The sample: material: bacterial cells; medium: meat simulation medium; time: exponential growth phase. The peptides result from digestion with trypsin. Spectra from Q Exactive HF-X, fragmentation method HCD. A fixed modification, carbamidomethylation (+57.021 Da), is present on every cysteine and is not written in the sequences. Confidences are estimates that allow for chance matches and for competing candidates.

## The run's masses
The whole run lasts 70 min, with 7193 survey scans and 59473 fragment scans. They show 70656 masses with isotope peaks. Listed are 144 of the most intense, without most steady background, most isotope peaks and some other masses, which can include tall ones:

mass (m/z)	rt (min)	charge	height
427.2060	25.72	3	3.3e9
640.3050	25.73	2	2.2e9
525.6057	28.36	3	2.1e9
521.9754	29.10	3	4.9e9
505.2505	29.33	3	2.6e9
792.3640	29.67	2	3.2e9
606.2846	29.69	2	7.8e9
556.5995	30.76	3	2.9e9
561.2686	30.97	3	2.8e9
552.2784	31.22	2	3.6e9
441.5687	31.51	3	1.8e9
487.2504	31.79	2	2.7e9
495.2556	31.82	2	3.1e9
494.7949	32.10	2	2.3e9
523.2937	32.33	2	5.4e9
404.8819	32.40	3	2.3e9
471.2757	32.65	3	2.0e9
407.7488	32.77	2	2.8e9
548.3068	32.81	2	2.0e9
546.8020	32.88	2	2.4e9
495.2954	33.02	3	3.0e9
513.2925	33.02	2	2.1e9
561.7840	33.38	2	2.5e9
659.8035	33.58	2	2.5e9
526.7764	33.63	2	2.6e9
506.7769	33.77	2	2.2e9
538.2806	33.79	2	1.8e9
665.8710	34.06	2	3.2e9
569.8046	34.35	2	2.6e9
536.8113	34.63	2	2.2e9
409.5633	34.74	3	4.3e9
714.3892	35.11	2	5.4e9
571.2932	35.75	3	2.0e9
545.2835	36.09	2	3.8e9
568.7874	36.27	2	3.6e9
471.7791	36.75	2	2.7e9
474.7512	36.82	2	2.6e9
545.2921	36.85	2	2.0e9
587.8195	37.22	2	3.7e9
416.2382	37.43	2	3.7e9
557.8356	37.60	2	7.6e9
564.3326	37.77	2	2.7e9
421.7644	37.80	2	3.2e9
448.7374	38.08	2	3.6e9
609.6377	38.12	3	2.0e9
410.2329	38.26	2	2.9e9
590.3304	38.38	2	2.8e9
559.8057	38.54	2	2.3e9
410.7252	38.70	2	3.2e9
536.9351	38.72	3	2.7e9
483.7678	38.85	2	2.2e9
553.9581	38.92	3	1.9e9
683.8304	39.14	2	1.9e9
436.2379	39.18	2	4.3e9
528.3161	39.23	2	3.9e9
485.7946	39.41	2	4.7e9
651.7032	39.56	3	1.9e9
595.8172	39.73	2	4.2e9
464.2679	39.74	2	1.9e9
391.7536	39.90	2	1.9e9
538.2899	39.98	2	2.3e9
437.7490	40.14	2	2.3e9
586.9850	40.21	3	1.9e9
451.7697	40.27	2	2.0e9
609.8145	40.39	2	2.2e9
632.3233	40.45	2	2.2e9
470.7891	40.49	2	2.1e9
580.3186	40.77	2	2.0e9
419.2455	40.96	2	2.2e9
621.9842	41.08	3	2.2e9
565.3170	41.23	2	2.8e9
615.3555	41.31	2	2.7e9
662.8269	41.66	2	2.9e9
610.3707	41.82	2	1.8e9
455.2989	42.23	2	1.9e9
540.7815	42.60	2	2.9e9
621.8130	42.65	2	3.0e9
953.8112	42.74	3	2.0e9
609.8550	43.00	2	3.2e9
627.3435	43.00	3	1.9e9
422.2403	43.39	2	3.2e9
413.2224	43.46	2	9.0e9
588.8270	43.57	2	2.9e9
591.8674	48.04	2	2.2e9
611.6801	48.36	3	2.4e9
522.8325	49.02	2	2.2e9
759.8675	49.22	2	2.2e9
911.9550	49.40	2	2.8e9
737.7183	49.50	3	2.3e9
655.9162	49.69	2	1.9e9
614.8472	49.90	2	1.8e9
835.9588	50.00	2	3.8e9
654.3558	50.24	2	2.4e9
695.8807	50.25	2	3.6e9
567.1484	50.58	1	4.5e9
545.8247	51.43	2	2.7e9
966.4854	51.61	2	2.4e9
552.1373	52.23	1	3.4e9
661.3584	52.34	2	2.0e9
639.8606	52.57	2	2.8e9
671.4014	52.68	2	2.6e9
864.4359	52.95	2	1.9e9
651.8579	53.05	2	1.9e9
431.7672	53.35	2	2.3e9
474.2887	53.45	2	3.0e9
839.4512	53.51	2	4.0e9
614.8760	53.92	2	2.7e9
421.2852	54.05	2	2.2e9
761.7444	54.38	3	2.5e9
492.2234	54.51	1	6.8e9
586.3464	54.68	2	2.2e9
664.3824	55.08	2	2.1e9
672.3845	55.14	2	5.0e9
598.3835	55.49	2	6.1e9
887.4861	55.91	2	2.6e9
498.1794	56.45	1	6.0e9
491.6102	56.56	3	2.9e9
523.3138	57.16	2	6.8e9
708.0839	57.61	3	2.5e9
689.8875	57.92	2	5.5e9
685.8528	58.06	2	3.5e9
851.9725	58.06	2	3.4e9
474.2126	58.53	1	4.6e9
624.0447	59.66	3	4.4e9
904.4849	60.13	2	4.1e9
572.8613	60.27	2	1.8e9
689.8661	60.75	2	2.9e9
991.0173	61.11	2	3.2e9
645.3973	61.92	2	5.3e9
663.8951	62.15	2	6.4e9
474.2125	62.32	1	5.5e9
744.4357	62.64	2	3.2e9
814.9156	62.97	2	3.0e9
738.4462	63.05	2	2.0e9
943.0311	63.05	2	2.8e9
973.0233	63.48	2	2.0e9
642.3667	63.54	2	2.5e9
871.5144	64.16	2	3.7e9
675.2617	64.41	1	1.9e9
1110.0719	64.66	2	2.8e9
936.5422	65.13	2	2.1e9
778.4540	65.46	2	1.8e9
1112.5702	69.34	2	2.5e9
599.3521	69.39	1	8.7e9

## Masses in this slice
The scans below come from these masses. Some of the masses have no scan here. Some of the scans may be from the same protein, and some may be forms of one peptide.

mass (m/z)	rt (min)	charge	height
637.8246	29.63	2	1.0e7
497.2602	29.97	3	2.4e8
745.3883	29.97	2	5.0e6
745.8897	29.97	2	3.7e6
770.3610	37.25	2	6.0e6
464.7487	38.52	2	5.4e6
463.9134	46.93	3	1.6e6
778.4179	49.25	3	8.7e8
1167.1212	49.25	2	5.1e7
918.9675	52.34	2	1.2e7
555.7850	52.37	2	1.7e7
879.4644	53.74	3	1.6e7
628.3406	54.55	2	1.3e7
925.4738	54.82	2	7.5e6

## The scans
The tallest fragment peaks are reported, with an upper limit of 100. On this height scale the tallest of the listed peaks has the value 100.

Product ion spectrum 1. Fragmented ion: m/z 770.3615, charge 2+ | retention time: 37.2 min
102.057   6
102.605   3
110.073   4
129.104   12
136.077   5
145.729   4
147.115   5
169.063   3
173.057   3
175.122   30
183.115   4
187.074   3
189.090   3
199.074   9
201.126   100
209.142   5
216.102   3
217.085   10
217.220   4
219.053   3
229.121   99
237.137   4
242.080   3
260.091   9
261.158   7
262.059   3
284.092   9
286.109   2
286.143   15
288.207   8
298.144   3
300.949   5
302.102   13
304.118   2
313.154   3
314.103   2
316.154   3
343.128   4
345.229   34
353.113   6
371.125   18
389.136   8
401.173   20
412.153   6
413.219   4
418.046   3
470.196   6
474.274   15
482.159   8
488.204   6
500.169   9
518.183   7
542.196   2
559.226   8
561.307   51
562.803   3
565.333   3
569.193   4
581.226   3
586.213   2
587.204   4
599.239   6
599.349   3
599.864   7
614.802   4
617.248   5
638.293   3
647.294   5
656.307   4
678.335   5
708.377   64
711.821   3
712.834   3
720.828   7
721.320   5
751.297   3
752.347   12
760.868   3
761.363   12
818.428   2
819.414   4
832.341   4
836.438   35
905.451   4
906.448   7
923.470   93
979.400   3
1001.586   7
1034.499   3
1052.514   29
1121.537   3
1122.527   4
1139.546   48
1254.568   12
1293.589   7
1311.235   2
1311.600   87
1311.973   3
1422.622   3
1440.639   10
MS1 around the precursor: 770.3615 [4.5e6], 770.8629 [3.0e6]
Peaks accounted for: 175.122 is y1 +R, 288.207 is y2 +I, 345.229 is y3 +G, 474.274 is y4 +E, 561.307 is y5 +S, 708.377 is y6 +F, 836.438 is y7 +Q, 923.470 is y8 +S, 1052.514 is y9 +E, 1139.546 is y10 +S, 1254.568 is y11 +D, 1311.600 is y12 +G, 656.307 is y12(2+), 1440.639 is y13 +E, 720.828 is y13(2+), 229.121 is b2 +VE, 286.143 is b3 +G, 401.173 is b4 +D, 488.204 is b5 +S, 617.248 is b6 +E, 832.341 is b8 +SQ, 818.428 is y7-H2O, 819.414 is y7-NH3, 905.451 is y8-H2O, 906.448 is y8-NH3, 1034.499 is y9-H2O, 1121.537 is y10-H2O, 1122.527 is y10-NH3, 1293.589 is y12-H2O, 647.294 is y12-H2O(2+), 1422.622 is y13-H2O, 711.821 is y13-H2O(2+), 470.196 is b5-H2O, 599.239 is b6-H2O, 201.126 is a2, 169.063 is EG-H2O internal, 173.057 is GD internal, 187.074 is EG internal, 189.090 is SE-CO internal, 199.074 is SE-H2O internal, 216.102 is SQ internal, 217.085 is SE internal, 242.080 is GDS-H2O internal, 260.091 is GDS internal, 284.092 is EGD-H2O internal, 286.109 is SES-H2O internal, 302.102 is EGD internal, 304.118 is SES internal, 389.136 is EGDS internal, 102.057 is imm. E
Match: VEGDSESQFSEGIR - 99%
Protein: DUF5085 domain-containing protein (CKN69_01130, A0A2R7ZYY5)

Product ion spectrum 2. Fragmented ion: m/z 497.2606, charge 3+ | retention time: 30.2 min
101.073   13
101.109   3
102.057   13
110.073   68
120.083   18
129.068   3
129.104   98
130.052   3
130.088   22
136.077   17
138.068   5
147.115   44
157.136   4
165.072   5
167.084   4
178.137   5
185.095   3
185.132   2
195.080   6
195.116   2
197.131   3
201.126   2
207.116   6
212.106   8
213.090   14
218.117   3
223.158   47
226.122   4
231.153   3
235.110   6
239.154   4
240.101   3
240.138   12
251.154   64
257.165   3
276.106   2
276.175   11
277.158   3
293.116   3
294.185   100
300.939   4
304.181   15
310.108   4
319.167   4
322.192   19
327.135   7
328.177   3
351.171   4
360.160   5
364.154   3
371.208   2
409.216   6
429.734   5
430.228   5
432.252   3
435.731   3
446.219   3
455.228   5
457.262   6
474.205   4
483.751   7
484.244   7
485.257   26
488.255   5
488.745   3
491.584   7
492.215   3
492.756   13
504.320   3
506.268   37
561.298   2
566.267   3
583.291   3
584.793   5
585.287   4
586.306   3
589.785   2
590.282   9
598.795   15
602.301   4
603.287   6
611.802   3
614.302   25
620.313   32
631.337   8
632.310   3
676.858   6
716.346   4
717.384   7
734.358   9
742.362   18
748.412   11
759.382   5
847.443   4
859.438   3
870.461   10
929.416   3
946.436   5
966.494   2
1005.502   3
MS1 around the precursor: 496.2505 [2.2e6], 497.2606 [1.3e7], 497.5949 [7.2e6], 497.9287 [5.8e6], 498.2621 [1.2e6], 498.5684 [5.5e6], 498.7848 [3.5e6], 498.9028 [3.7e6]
Peaks accounted for: 147.115 is y1 +K, 294.185 is y2 +F, 409.216 is y3 +D, 506.268 is y4 +P, 620.313 is y5 +N, 748.412 is y6 +K, 584.793 is y9(2+) +YEQ, 676.858 is y11(2+) +LA, 251.154 is b2 +HL, 322.192 is b3 +A, 485.257 is b4 +Y, 614.302 is b5 +E, 742.362 is b6 +Q, 870.461 is b7 +K, 435.731 is b7(2+), 492.756 is b8(2+) +N, 598.795 is b10(2+) +PD, 129.104 is y1-H2O, 130.088 is y1-NH3, 276.175 is y2-H2O, 277.158 is y2-NH3, 488.255 is y4-H2O, 602.301 is y5-H2O, 603.287 is y5-NH3, 859.438 is y7-NH3, 429.734 is y7-H2O(2+), 430.228 is y7-NH3(2+), 611.802 is y10-NH3(2+), 304.181 is b3-H2O, 966.494 is b8-H2O, 483.751 is b8-H2O(2+), 484.244 is b8-NH3(2+), 589.785 is b10-H2O(2+), 590.282 is b10-NH3(2+), 223.158 is a2, 457.262 is a4, 586.306 is a5, 491.584 is precursor-NH3(3+), 157.136 is LA-CO internal, 185.095 is PD-CO internal, 185.132 is LA internal, 207.116 is AY-CO internal, 212.106 is NP internal, 213.090 is PD internal, 235.110 is AY internal, 257.165 is QK internal, 293.116 is YE internal, 327.135 is NPD internal, 360.160 is PDF internal, 364.154 is AYE internal, 371.208 is QKN internal, 455.228 is KNPD internal, 474.205 is NPDF internal, 492.215 is AYEQ internal, 101.073 is imm. Q, 101.109 is imm. K, 102.057 is imm. E, 110.073 is imm. H, 120.083 is imm. F, 136.077 is imm. Y
Match: HLAYEQKNPDFK - 99%
Protein: DNA-directed RNA polymerase subunit epsilon (rpoY, A0A2R8A0Y5)

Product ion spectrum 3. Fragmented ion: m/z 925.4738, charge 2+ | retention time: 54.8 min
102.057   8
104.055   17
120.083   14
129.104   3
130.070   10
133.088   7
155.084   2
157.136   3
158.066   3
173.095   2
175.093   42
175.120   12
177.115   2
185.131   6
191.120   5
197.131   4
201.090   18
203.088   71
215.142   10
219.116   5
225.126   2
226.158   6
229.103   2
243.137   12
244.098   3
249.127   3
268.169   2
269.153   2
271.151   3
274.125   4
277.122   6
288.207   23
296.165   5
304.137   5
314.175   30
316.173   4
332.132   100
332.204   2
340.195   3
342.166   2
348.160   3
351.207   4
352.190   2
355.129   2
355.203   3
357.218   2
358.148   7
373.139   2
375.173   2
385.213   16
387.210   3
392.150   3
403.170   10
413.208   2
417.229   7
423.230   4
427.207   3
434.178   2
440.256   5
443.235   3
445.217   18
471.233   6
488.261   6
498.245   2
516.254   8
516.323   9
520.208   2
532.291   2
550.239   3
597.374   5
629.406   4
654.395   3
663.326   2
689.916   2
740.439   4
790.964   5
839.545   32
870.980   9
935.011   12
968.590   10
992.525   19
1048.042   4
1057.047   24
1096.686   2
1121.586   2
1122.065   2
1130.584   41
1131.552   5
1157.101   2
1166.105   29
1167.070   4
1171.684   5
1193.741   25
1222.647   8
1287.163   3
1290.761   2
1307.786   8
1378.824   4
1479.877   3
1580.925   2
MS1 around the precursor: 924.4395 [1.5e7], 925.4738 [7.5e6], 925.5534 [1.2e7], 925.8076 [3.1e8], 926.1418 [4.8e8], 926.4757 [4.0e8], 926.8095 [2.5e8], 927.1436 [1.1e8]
Peaks accounted for: no assignments
Match: no confident match

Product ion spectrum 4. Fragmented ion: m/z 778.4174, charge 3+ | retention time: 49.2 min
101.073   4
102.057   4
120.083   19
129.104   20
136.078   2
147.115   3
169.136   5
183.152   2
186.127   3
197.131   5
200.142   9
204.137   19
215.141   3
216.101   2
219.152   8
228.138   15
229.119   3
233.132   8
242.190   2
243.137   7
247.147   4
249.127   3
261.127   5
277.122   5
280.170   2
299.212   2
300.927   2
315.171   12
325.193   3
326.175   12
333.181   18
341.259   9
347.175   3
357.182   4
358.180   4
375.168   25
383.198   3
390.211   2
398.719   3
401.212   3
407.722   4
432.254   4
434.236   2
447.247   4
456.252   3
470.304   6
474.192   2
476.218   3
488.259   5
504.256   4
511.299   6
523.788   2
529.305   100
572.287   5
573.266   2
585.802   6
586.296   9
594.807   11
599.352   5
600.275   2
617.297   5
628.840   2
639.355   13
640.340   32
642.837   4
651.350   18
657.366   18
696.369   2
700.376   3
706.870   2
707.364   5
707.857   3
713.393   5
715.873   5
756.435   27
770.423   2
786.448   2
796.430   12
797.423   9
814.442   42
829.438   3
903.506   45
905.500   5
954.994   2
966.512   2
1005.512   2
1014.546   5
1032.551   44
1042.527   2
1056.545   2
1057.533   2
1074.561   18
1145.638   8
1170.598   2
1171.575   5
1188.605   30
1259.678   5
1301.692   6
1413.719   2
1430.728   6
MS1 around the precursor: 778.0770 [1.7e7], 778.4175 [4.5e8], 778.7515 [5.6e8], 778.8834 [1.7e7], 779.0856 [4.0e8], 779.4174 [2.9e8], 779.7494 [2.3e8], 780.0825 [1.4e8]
Peaks accounted for: 147.115 is y1 +K, 204.137 is y2 +G, 333.181 is y3 +E, 432.254 is y4 +V, 529.305 is y5 +P, 657.366 is y6 +Q, 756.435 is y7 +V, 903.506 is y8 +F, 1032.551 is y9 +E, 1145.638 is y10 +I, 1259.678 is y11 +N, 242.190 is b2 +KL, 341.259 is b3 +V, 470.304 is b4 +E, 599.352 is b5 +E, 713.393 is b6 +N, 814.442 is b7 +T, 407.722 is b7(2+), 456.252 is b8(2+) +P, 1074.561 is b9 +Y, 1188.605 is b10 +N, 594.807 is b10(2+), 1301.692 is b11 +I, 651.350 is b11(2+), 1430.728 is b12 +E, 715.873 is b12(2+), 129.104 is y1-H2O, 186.127 is y2-H2O, 315.171 is y3-H2O, 511.299 is y5-H2O, 639.355 is y6-H2O, 640.340 is y6-NH3, 1014.546 is y9-H2O, 696.369 is b6-NH3, 796.430 is b7-H2O, 797.423 is b7-NH3, 398.719 is b7-H2O(2+), 447.247 is b8-H2O(2+), 1056.545 is b9-H2O, 1057.533 is b9-NH3, 1170.598 is b10-H2O, 1171.575 is b10-NH3, 585.802 is b10-H2O(2+), 586.296 is b10-NH3(2+), 642.837 is b11-NH3(2+), 1413.719 is b12-NH3, 706.870 is b12-H2O(2+), 707.364 is b12-NH3(2+), 786.448 is a7, 169.136 is PV-CO internal, 197.131 is PV internal, 200.142 is NI-CO internal, 215.141 is IE-CO internal, 216.101 is NT internal, 219.152 is FV-CO internal, 228.138 is NI internal, 229.119 is VE internal, 233.132 is PY-CO internal, 243.137 is IE internal, 247.147 is FV internal, 249.127 is EF-CO internal, 261.127 is PY internal, 277.122 is EF internal, 325.193 is VQP internal, 326.175 is PVE internal, 357.182 is NIE internal, 383.198 is PVEG internal, 390.211 is IEF internal, 474.192 is EENT internal, 476.218 is NTPY internal, 488.259 is PYNI internal, 504.256 is NIEF internal, 101.073 is imm. Q, 102.057 is imm. E, 120.083 is imm. F, 136.078 is imm. Y
Match: KLVEENTPYNIEFVQPVEGK - 99%
Protein: DNA-directed RNA polymerase subunit epsilon (rpoY, A0A2R8A0Y5)

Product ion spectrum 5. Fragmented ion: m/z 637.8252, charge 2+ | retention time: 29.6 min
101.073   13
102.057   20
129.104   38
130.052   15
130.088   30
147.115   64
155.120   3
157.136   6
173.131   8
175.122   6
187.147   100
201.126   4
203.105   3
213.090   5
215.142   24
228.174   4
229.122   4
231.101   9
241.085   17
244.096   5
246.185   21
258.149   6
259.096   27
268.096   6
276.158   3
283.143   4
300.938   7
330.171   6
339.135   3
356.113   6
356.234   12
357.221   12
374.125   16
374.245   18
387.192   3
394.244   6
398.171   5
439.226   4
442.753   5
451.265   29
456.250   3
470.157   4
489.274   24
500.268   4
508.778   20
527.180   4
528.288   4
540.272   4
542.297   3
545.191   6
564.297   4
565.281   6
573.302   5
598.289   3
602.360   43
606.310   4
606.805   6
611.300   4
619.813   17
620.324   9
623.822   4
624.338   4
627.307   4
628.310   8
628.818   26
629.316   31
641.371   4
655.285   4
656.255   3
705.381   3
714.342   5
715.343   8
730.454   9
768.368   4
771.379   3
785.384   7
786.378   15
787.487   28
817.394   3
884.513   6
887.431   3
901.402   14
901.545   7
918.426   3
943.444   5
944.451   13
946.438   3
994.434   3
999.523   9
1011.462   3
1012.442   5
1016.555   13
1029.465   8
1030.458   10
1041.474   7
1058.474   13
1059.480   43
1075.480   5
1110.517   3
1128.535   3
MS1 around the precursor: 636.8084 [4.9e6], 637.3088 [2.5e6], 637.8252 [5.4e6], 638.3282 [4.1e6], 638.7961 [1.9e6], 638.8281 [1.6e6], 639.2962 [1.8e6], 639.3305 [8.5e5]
Peaks accounted for: no assignments
Match: no reliable match

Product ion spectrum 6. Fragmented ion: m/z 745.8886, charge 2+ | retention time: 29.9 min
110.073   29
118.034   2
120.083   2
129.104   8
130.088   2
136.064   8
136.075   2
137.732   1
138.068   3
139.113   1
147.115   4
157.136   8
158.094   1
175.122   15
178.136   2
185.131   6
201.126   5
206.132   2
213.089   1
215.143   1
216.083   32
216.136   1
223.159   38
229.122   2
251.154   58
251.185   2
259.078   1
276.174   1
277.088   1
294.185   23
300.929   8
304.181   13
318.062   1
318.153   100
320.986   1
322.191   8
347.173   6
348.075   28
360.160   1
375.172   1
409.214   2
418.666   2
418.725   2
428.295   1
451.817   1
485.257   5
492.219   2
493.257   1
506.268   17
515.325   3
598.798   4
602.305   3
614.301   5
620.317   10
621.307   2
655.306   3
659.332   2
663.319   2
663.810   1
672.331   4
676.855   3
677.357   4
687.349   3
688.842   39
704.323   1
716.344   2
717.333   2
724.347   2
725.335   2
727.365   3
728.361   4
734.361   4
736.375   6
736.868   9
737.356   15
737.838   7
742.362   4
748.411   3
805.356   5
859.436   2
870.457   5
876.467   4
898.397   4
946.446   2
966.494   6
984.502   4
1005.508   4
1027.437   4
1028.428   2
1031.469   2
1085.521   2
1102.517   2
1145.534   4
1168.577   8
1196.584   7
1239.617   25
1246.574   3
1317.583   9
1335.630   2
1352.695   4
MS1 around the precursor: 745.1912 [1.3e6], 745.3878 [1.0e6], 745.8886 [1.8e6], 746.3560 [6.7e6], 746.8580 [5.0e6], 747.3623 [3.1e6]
Peaks accounted for: 147.115 is y1 +K, 294.185 is y2 +F, 409.214 is y3 +D, 506.268 is y4 +P, 620.317 is y5 +N, 748.411 is y6 +K, 876.467 is y7 +Q, 1005.508 is y8 +E, 1168.577 is y9 +Y, 1239.617 is y10 +A, 1352.695 is y11 +L, 676.855 is y11(2+), 251.154 is b2 +HL, 322.191 is b3 +A, 485.257 is b4 +Y, 614.301 is b5 +E, 742.362 is b6 +Q, 870.457 is b7 +K, 984.502 is b8 +N, 1196.584 is b10 +PD, 598.798 is b10(2+), 672.331 is b11(2+) +F, 129.104 is y1-H2O, 130.088 is y1-NH3, 276.174 is y2-H2O, 602.305 is y5-H2O, 859.436 is y7-NH3, 304.181 is b3-H2O, 724.347 is b6-H2O, 725.335 is b6-NH3, 966.494 is b8-H2O, 223.159 is a2, 736.375 is precursor-H2O(2+), 736.868 is precursor-NH3(2+), 157.136 is LA-CO internal, 185.131 is LA internal, 213.089 is PD internal, 360.160 is PDF internal, 492.219 is AYEQ internal, 110.073 is imm. H, 120.083 is imm. F, 136.075 is imm. Y, 677.357 is y11(2+)+i
Match: HLAYEQKNPDFK with an M+1 precursor - 99%
Protein: DNA-directed RNA polymerase subunit epsilon (rpoY, A0A2R8A0Y5)

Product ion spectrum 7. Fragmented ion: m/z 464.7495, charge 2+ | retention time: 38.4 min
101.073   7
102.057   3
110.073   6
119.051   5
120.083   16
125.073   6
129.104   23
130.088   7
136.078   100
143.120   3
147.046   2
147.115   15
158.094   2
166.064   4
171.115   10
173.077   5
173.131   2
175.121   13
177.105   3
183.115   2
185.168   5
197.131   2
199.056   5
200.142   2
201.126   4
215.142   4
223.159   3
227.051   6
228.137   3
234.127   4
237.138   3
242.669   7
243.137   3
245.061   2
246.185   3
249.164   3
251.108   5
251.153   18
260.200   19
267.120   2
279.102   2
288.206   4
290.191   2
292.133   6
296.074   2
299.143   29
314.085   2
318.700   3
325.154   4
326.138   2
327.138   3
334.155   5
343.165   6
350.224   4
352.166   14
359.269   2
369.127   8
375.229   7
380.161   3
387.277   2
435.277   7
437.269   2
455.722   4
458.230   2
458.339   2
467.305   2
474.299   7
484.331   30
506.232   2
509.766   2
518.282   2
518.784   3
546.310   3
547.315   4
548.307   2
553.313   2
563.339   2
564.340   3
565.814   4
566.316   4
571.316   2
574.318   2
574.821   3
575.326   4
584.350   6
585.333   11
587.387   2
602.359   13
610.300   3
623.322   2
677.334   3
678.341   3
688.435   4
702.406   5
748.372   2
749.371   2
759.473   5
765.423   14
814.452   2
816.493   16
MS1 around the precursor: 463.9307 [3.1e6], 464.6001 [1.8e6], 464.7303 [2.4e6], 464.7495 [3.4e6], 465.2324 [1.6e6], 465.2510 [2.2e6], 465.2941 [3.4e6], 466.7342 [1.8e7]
Peaks accounted for: 147.115 is y1 +K, 260.200 is y2 +L, 375.229 is y3 +D, 474.299 is y4 +V, 602.359 is y5 +Q, 765.423 is y6 +Y, 327.138 is b2 +YY, 129.104 is y1-H2O, 130.088 is y1-NH3, 584.350 is y5-H2O, 585.333 is y5-NH3, 299.143 is a2, 343.165 is QVD internal, 506.232 is YQVD internal, 101.073 is imm. Q, 136.078 is imm. Y
Match: YYQVDLK - 99%
Protein: DUF5085 domain-containing protein (CKN69_01130, A0A2R7ZYY5)

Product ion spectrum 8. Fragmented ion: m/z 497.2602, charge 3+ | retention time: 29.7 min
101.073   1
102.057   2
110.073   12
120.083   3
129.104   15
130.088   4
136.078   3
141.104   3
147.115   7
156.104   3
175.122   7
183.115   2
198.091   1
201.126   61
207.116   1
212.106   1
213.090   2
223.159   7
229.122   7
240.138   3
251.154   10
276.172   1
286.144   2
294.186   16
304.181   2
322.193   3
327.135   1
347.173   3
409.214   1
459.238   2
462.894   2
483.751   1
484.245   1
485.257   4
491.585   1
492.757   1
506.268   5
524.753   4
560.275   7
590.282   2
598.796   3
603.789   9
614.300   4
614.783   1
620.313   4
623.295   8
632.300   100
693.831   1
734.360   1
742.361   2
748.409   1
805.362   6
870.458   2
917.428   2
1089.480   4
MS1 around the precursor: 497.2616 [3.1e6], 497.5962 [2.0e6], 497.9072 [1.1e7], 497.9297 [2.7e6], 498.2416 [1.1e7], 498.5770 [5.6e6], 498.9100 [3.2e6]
Same precursor as scan 2 and at about the same time. Shared peaks include that scan's b8(2+), b10(2+), y1, y2, y3, y4, y5 and y6.
Peaks accounted for: 147.115 is y1 +K, 294.186 is y2 +F, 409.214 is y3 +D, 506.268 is y4 +P, 620.313 is y5 +N, 748.409 is y6 +K, 251.154 is b2 +HL, 322.193 is b3 +A, 485.257 is b4 +Y, 614.300 is b5 +E, 742.361 is b6 +Q, 870.458 is b7 +K, 492.757 is b8(2+) +N, 598.796 is b10(2+) +PD, 129.104 is y1-H2O, 130.088 is y1-NH3, 276.172 is y2-H2O, 304.181 is b3-H2O, 483.751 is b8-H2O(2+), 484.245 is b8-NH3(2+), 590.282 is b10-NH3(2+), 223.159 is a2, 491.585 is precursor-NH3(3+), 327.135 is NPD internal, 101.073 is imm. Q, 102.057 is imm. E, 110.073 is imm. H, 120.083 is imm. F, 136.078 is imm. Y
Match: HLAYEQKNPDFK - 99%
Protein: DNA-directed RNA polymerase subunit epsilon (rpoY, A0A2R8A0Y5)

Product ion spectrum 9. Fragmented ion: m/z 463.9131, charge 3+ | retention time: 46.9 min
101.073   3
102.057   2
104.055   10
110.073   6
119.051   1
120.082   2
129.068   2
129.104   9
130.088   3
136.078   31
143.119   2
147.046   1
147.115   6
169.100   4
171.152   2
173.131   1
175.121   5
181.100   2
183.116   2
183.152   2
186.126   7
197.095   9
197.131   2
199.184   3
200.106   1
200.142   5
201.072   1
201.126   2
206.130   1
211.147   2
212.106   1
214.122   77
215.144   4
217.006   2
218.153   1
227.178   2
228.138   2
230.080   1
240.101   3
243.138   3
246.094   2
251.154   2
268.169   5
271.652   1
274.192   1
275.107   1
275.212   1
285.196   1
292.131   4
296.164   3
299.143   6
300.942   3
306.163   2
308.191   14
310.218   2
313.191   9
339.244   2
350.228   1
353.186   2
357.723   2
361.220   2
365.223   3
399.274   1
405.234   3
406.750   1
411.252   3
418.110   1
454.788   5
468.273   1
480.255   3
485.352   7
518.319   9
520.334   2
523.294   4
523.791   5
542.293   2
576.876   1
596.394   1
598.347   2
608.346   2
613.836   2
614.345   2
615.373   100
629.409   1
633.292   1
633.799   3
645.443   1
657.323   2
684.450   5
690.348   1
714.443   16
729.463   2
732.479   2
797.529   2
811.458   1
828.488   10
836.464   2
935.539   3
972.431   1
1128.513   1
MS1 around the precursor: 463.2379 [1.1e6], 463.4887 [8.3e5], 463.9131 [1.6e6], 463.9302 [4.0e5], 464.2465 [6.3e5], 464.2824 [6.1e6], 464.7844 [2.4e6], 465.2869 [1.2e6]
Compared with scan 7, this peptide measures about 461.23 Da heavier. Shared peaks include scan 7's y1. Moved by the same mass: that scan's y3 to 836.464 (y7 here), y4 to 935.539 (y8 here).
Peaks accounted for: 147.115 is y1 +K, 218.153 is y2 +A, 365.223 is y3 +F, 183.116 is y3(2+), 480.255 is y4 +D, 608.346 is y5 +K, 361.220 is y6(2+) +L, 836.464 is y7 +D, 935.539 is y8 +V, 468.273 is y8(2+), 613.836 is y10(2+) +YQ, 129.104 is y1-H2O, 130.088 is y1-NH3, 200.142 is y2-H2O, 201.126 is y2-NH3, 296.164 is y5-NH3(2+), 523.294 is y9-H2O(2+), 523.791 is y9-NH3(2+), 299.143 is a2, 101.073 is imm. Q, 120.082 is imm. F, 136.078 is imm. Y
Match: YYQVDLKDFAK - 90%
Protein: DUF5085 domain-containing protein (CKN69_01130, A0A2R7ZYY5)
Probably co-isolated: VNVPLVMR, 2+, precursor 464.28. Ions: 175.121 is y1, 214.122 is b2, 306.163 is y2, 313.191 is b3, 405.234 is y3, 518.319 is y4, 615.373 is y5, 714.443 is y6, 828.488 is y7

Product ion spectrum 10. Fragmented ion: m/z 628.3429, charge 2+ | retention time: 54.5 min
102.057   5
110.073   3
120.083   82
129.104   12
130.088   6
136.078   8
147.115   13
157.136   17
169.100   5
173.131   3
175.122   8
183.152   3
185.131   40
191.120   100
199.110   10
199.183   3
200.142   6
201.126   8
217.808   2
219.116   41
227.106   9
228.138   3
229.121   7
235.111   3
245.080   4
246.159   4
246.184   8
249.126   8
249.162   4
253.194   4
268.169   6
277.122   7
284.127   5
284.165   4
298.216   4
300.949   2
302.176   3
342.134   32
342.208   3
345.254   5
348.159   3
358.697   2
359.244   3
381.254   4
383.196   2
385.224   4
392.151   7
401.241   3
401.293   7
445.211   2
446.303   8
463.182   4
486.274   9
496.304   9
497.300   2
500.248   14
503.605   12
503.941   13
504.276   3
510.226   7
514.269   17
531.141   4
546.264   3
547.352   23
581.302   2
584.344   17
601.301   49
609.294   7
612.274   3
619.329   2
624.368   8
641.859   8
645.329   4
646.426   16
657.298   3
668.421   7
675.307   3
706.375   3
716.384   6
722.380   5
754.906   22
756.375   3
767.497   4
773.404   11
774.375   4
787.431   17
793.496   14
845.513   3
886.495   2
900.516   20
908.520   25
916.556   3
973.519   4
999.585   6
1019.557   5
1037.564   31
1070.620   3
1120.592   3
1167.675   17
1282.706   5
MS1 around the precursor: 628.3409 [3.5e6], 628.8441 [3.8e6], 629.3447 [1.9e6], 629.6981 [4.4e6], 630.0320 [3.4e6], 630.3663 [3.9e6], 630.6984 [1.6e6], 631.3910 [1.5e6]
Peaks accounted for: 147.115 is y1 +K, 246.184 is y2 +V, 345.254 is y3 +V, 446.303 is y4 +T, 547.352 is y5 +T, 646.426 is y6 +V, 793.496 is y7 +F, 908.520 is y8 +D, 1037.564 is y9 +E, 219.116 is b2 +AF, 348.159 is b3 +E, 129.104 is y1-H2O, 130.088 is y1-NH3, 1019.557 is y9-H2O, 191.120 is a2, 619.329 is precursor-H2O(2+), 284.165 is VTT-H2O internal, 302.176 is VTT internal, 392.151 is FED internal, 102.057 is imm. E, 120.083 is imm. F
Match: AFEDFVTTVVK - 99%
Protein: DUF5085 domain-containing protein (CKN69_01130, A0A2R7ZYY5)

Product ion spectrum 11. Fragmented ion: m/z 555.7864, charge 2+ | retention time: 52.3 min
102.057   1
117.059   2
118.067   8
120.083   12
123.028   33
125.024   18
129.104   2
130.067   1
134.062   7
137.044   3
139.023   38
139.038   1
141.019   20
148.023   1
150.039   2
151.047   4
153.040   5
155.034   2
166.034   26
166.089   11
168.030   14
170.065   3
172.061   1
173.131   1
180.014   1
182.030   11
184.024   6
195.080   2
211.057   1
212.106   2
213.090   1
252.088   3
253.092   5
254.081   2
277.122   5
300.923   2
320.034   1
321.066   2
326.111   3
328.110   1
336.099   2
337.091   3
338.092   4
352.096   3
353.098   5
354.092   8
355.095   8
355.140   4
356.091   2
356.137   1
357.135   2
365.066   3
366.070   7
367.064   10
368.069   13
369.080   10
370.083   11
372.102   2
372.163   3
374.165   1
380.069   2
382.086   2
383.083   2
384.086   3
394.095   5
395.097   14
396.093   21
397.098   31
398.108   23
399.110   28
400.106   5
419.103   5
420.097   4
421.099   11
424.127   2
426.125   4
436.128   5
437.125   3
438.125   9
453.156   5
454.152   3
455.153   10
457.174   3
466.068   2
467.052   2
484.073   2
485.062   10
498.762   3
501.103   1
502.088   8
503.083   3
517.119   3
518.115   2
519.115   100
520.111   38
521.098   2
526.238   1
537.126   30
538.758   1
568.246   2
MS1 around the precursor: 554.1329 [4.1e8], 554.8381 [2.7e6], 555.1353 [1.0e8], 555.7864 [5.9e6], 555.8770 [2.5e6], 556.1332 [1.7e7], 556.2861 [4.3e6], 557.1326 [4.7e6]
Peaks accounted for: no assignments
Match: unassigned

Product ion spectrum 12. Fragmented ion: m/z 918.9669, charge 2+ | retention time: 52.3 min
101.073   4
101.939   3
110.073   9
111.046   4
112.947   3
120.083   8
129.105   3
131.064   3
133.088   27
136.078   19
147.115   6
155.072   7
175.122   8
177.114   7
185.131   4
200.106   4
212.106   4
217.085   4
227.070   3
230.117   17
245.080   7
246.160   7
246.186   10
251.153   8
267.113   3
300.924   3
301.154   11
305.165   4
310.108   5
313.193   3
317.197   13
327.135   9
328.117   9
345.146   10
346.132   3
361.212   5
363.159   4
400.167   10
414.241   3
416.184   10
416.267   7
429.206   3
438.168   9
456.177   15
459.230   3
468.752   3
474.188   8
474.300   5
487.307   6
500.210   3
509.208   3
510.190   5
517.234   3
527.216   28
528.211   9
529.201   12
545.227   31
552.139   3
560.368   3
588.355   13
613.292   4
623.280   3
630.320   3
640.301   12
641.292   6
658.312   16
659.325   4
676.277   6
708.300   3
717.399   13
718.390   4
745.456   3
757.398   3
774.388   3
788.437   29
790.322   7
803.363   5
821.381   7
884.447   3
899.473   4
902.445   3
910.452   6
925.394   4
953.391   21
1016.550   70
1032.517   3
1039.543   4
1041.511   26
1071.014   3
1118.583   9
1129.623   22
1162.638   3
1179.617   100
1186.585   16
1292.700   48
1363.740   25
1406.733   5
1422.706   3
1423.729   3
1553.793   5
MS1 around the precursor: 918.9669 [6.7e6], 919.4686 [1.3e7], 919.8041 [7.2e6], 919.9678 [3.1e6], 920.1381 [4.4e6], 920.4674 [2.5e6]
Peaks accounted for: 175.122 is y1 +R, 246.160 is y2 +A, 317.197 is y3 +A, 416.267 is y4 +V, 487.307 is y5 +A, 588.355 is y6 +T, 717.399 is y7 +E, 788.437 is y8 +A, 1016.550 is y10 +VE, 1179.617 is y11 +Y, 1292.700 is y12 +L, 1363.740 is y13 +A, 245.080 is b2 +ED, 346.132 is b3 +T, 474.188 is b4 +Q, 545.227 is b5 +A, 658.312 is b6 +L, 821.381 is b7 +Y, 899.473 is y9-H2O, 227.070 is b2-H2O, 328.117 is b3-H2O, 456.177 is b4-H2O, 527.216 is b5-H2O, 640.301 is b6-H2O, 641.292 is b6-NH3, 803.363 is b7-H2O, 902.445 is b8-H2O, 217.085 is a2, 517.234 is a5, 630.320 is a6, 910.452 is precursor-NH3(2+), 185.131 is AL internal, 200.106 is QA internal, 212.106 is TQ-H2O internal, 230.117 is TQ internal, 301.154 is TQA internal, 313.193 is QAL internal, 327.135 is DTQ-H2O internal, 345.146 is DTQ internal, 414.241 is TQAL internal, 416.184 is DTQA internal, 429.206 is VEAE internal, 101.073 is imm. Q, 136.078 is imm. Y
Match: EDTQALYVEAETAVAAR - 99%
Protein: DNA-directed RNA polymerase subunit epsilon (rpoY, A0A2R8A0Y5)

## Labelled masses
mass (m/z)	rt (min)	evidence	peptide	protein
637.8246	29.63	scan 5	unassigned	-
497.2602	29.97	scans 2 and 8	HLAYEQKNPDFK	rpoY
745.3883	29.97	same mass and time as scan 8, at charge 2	HLAYEQKNPDFK	rpoY
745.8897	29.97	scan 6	HLAYEQKNPDFK with an M+1 precursor	rpoY
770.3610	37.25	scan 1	VEGDSESQFSEGIR	DUF5085 domain-containing protein (A0A2R7ZYY5)
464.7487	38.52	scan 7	YYQVDLK	DUF5085 domain-containing protein (A0A2R7ZYY5)
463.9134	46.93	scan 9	YYQVDLKDFAK	DUF5085 domain-containing protein (A0A2R7ZYY5)
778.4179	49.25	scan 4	KLVEENTPYNIEFVQPVEGK	rpoY
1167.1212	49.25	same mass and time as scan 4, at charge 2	KLVEENTPYNIEFVQPVEGK	rpoY
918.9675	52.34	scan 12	EDTQALYVEAETAVAAR	rpoY
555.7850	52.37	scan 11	unassigned	-
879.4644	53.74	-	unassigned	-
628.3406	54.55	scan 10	AFEDFVTTVVK	DUF5085 domain-containing protein (A0A2R7ZYY5)
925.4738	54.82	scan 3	unassigned	-

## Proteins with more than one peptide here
- Scans 1, 7, 9 and 10: 4 peptides of DUF5085 domain-containing protein (CKN69_01130, A0A2R7ZYY5). These scans cover residues 28-49 and 108-121 of its 161 residues.
- Scans 2, 4, 6, 8 and 12: 3 peptides of DNA-directed RNA polymerase subunit epsilon (rpoY, A0A2R8A0Y5). These scans cover residues 18-66 of its 70 residues.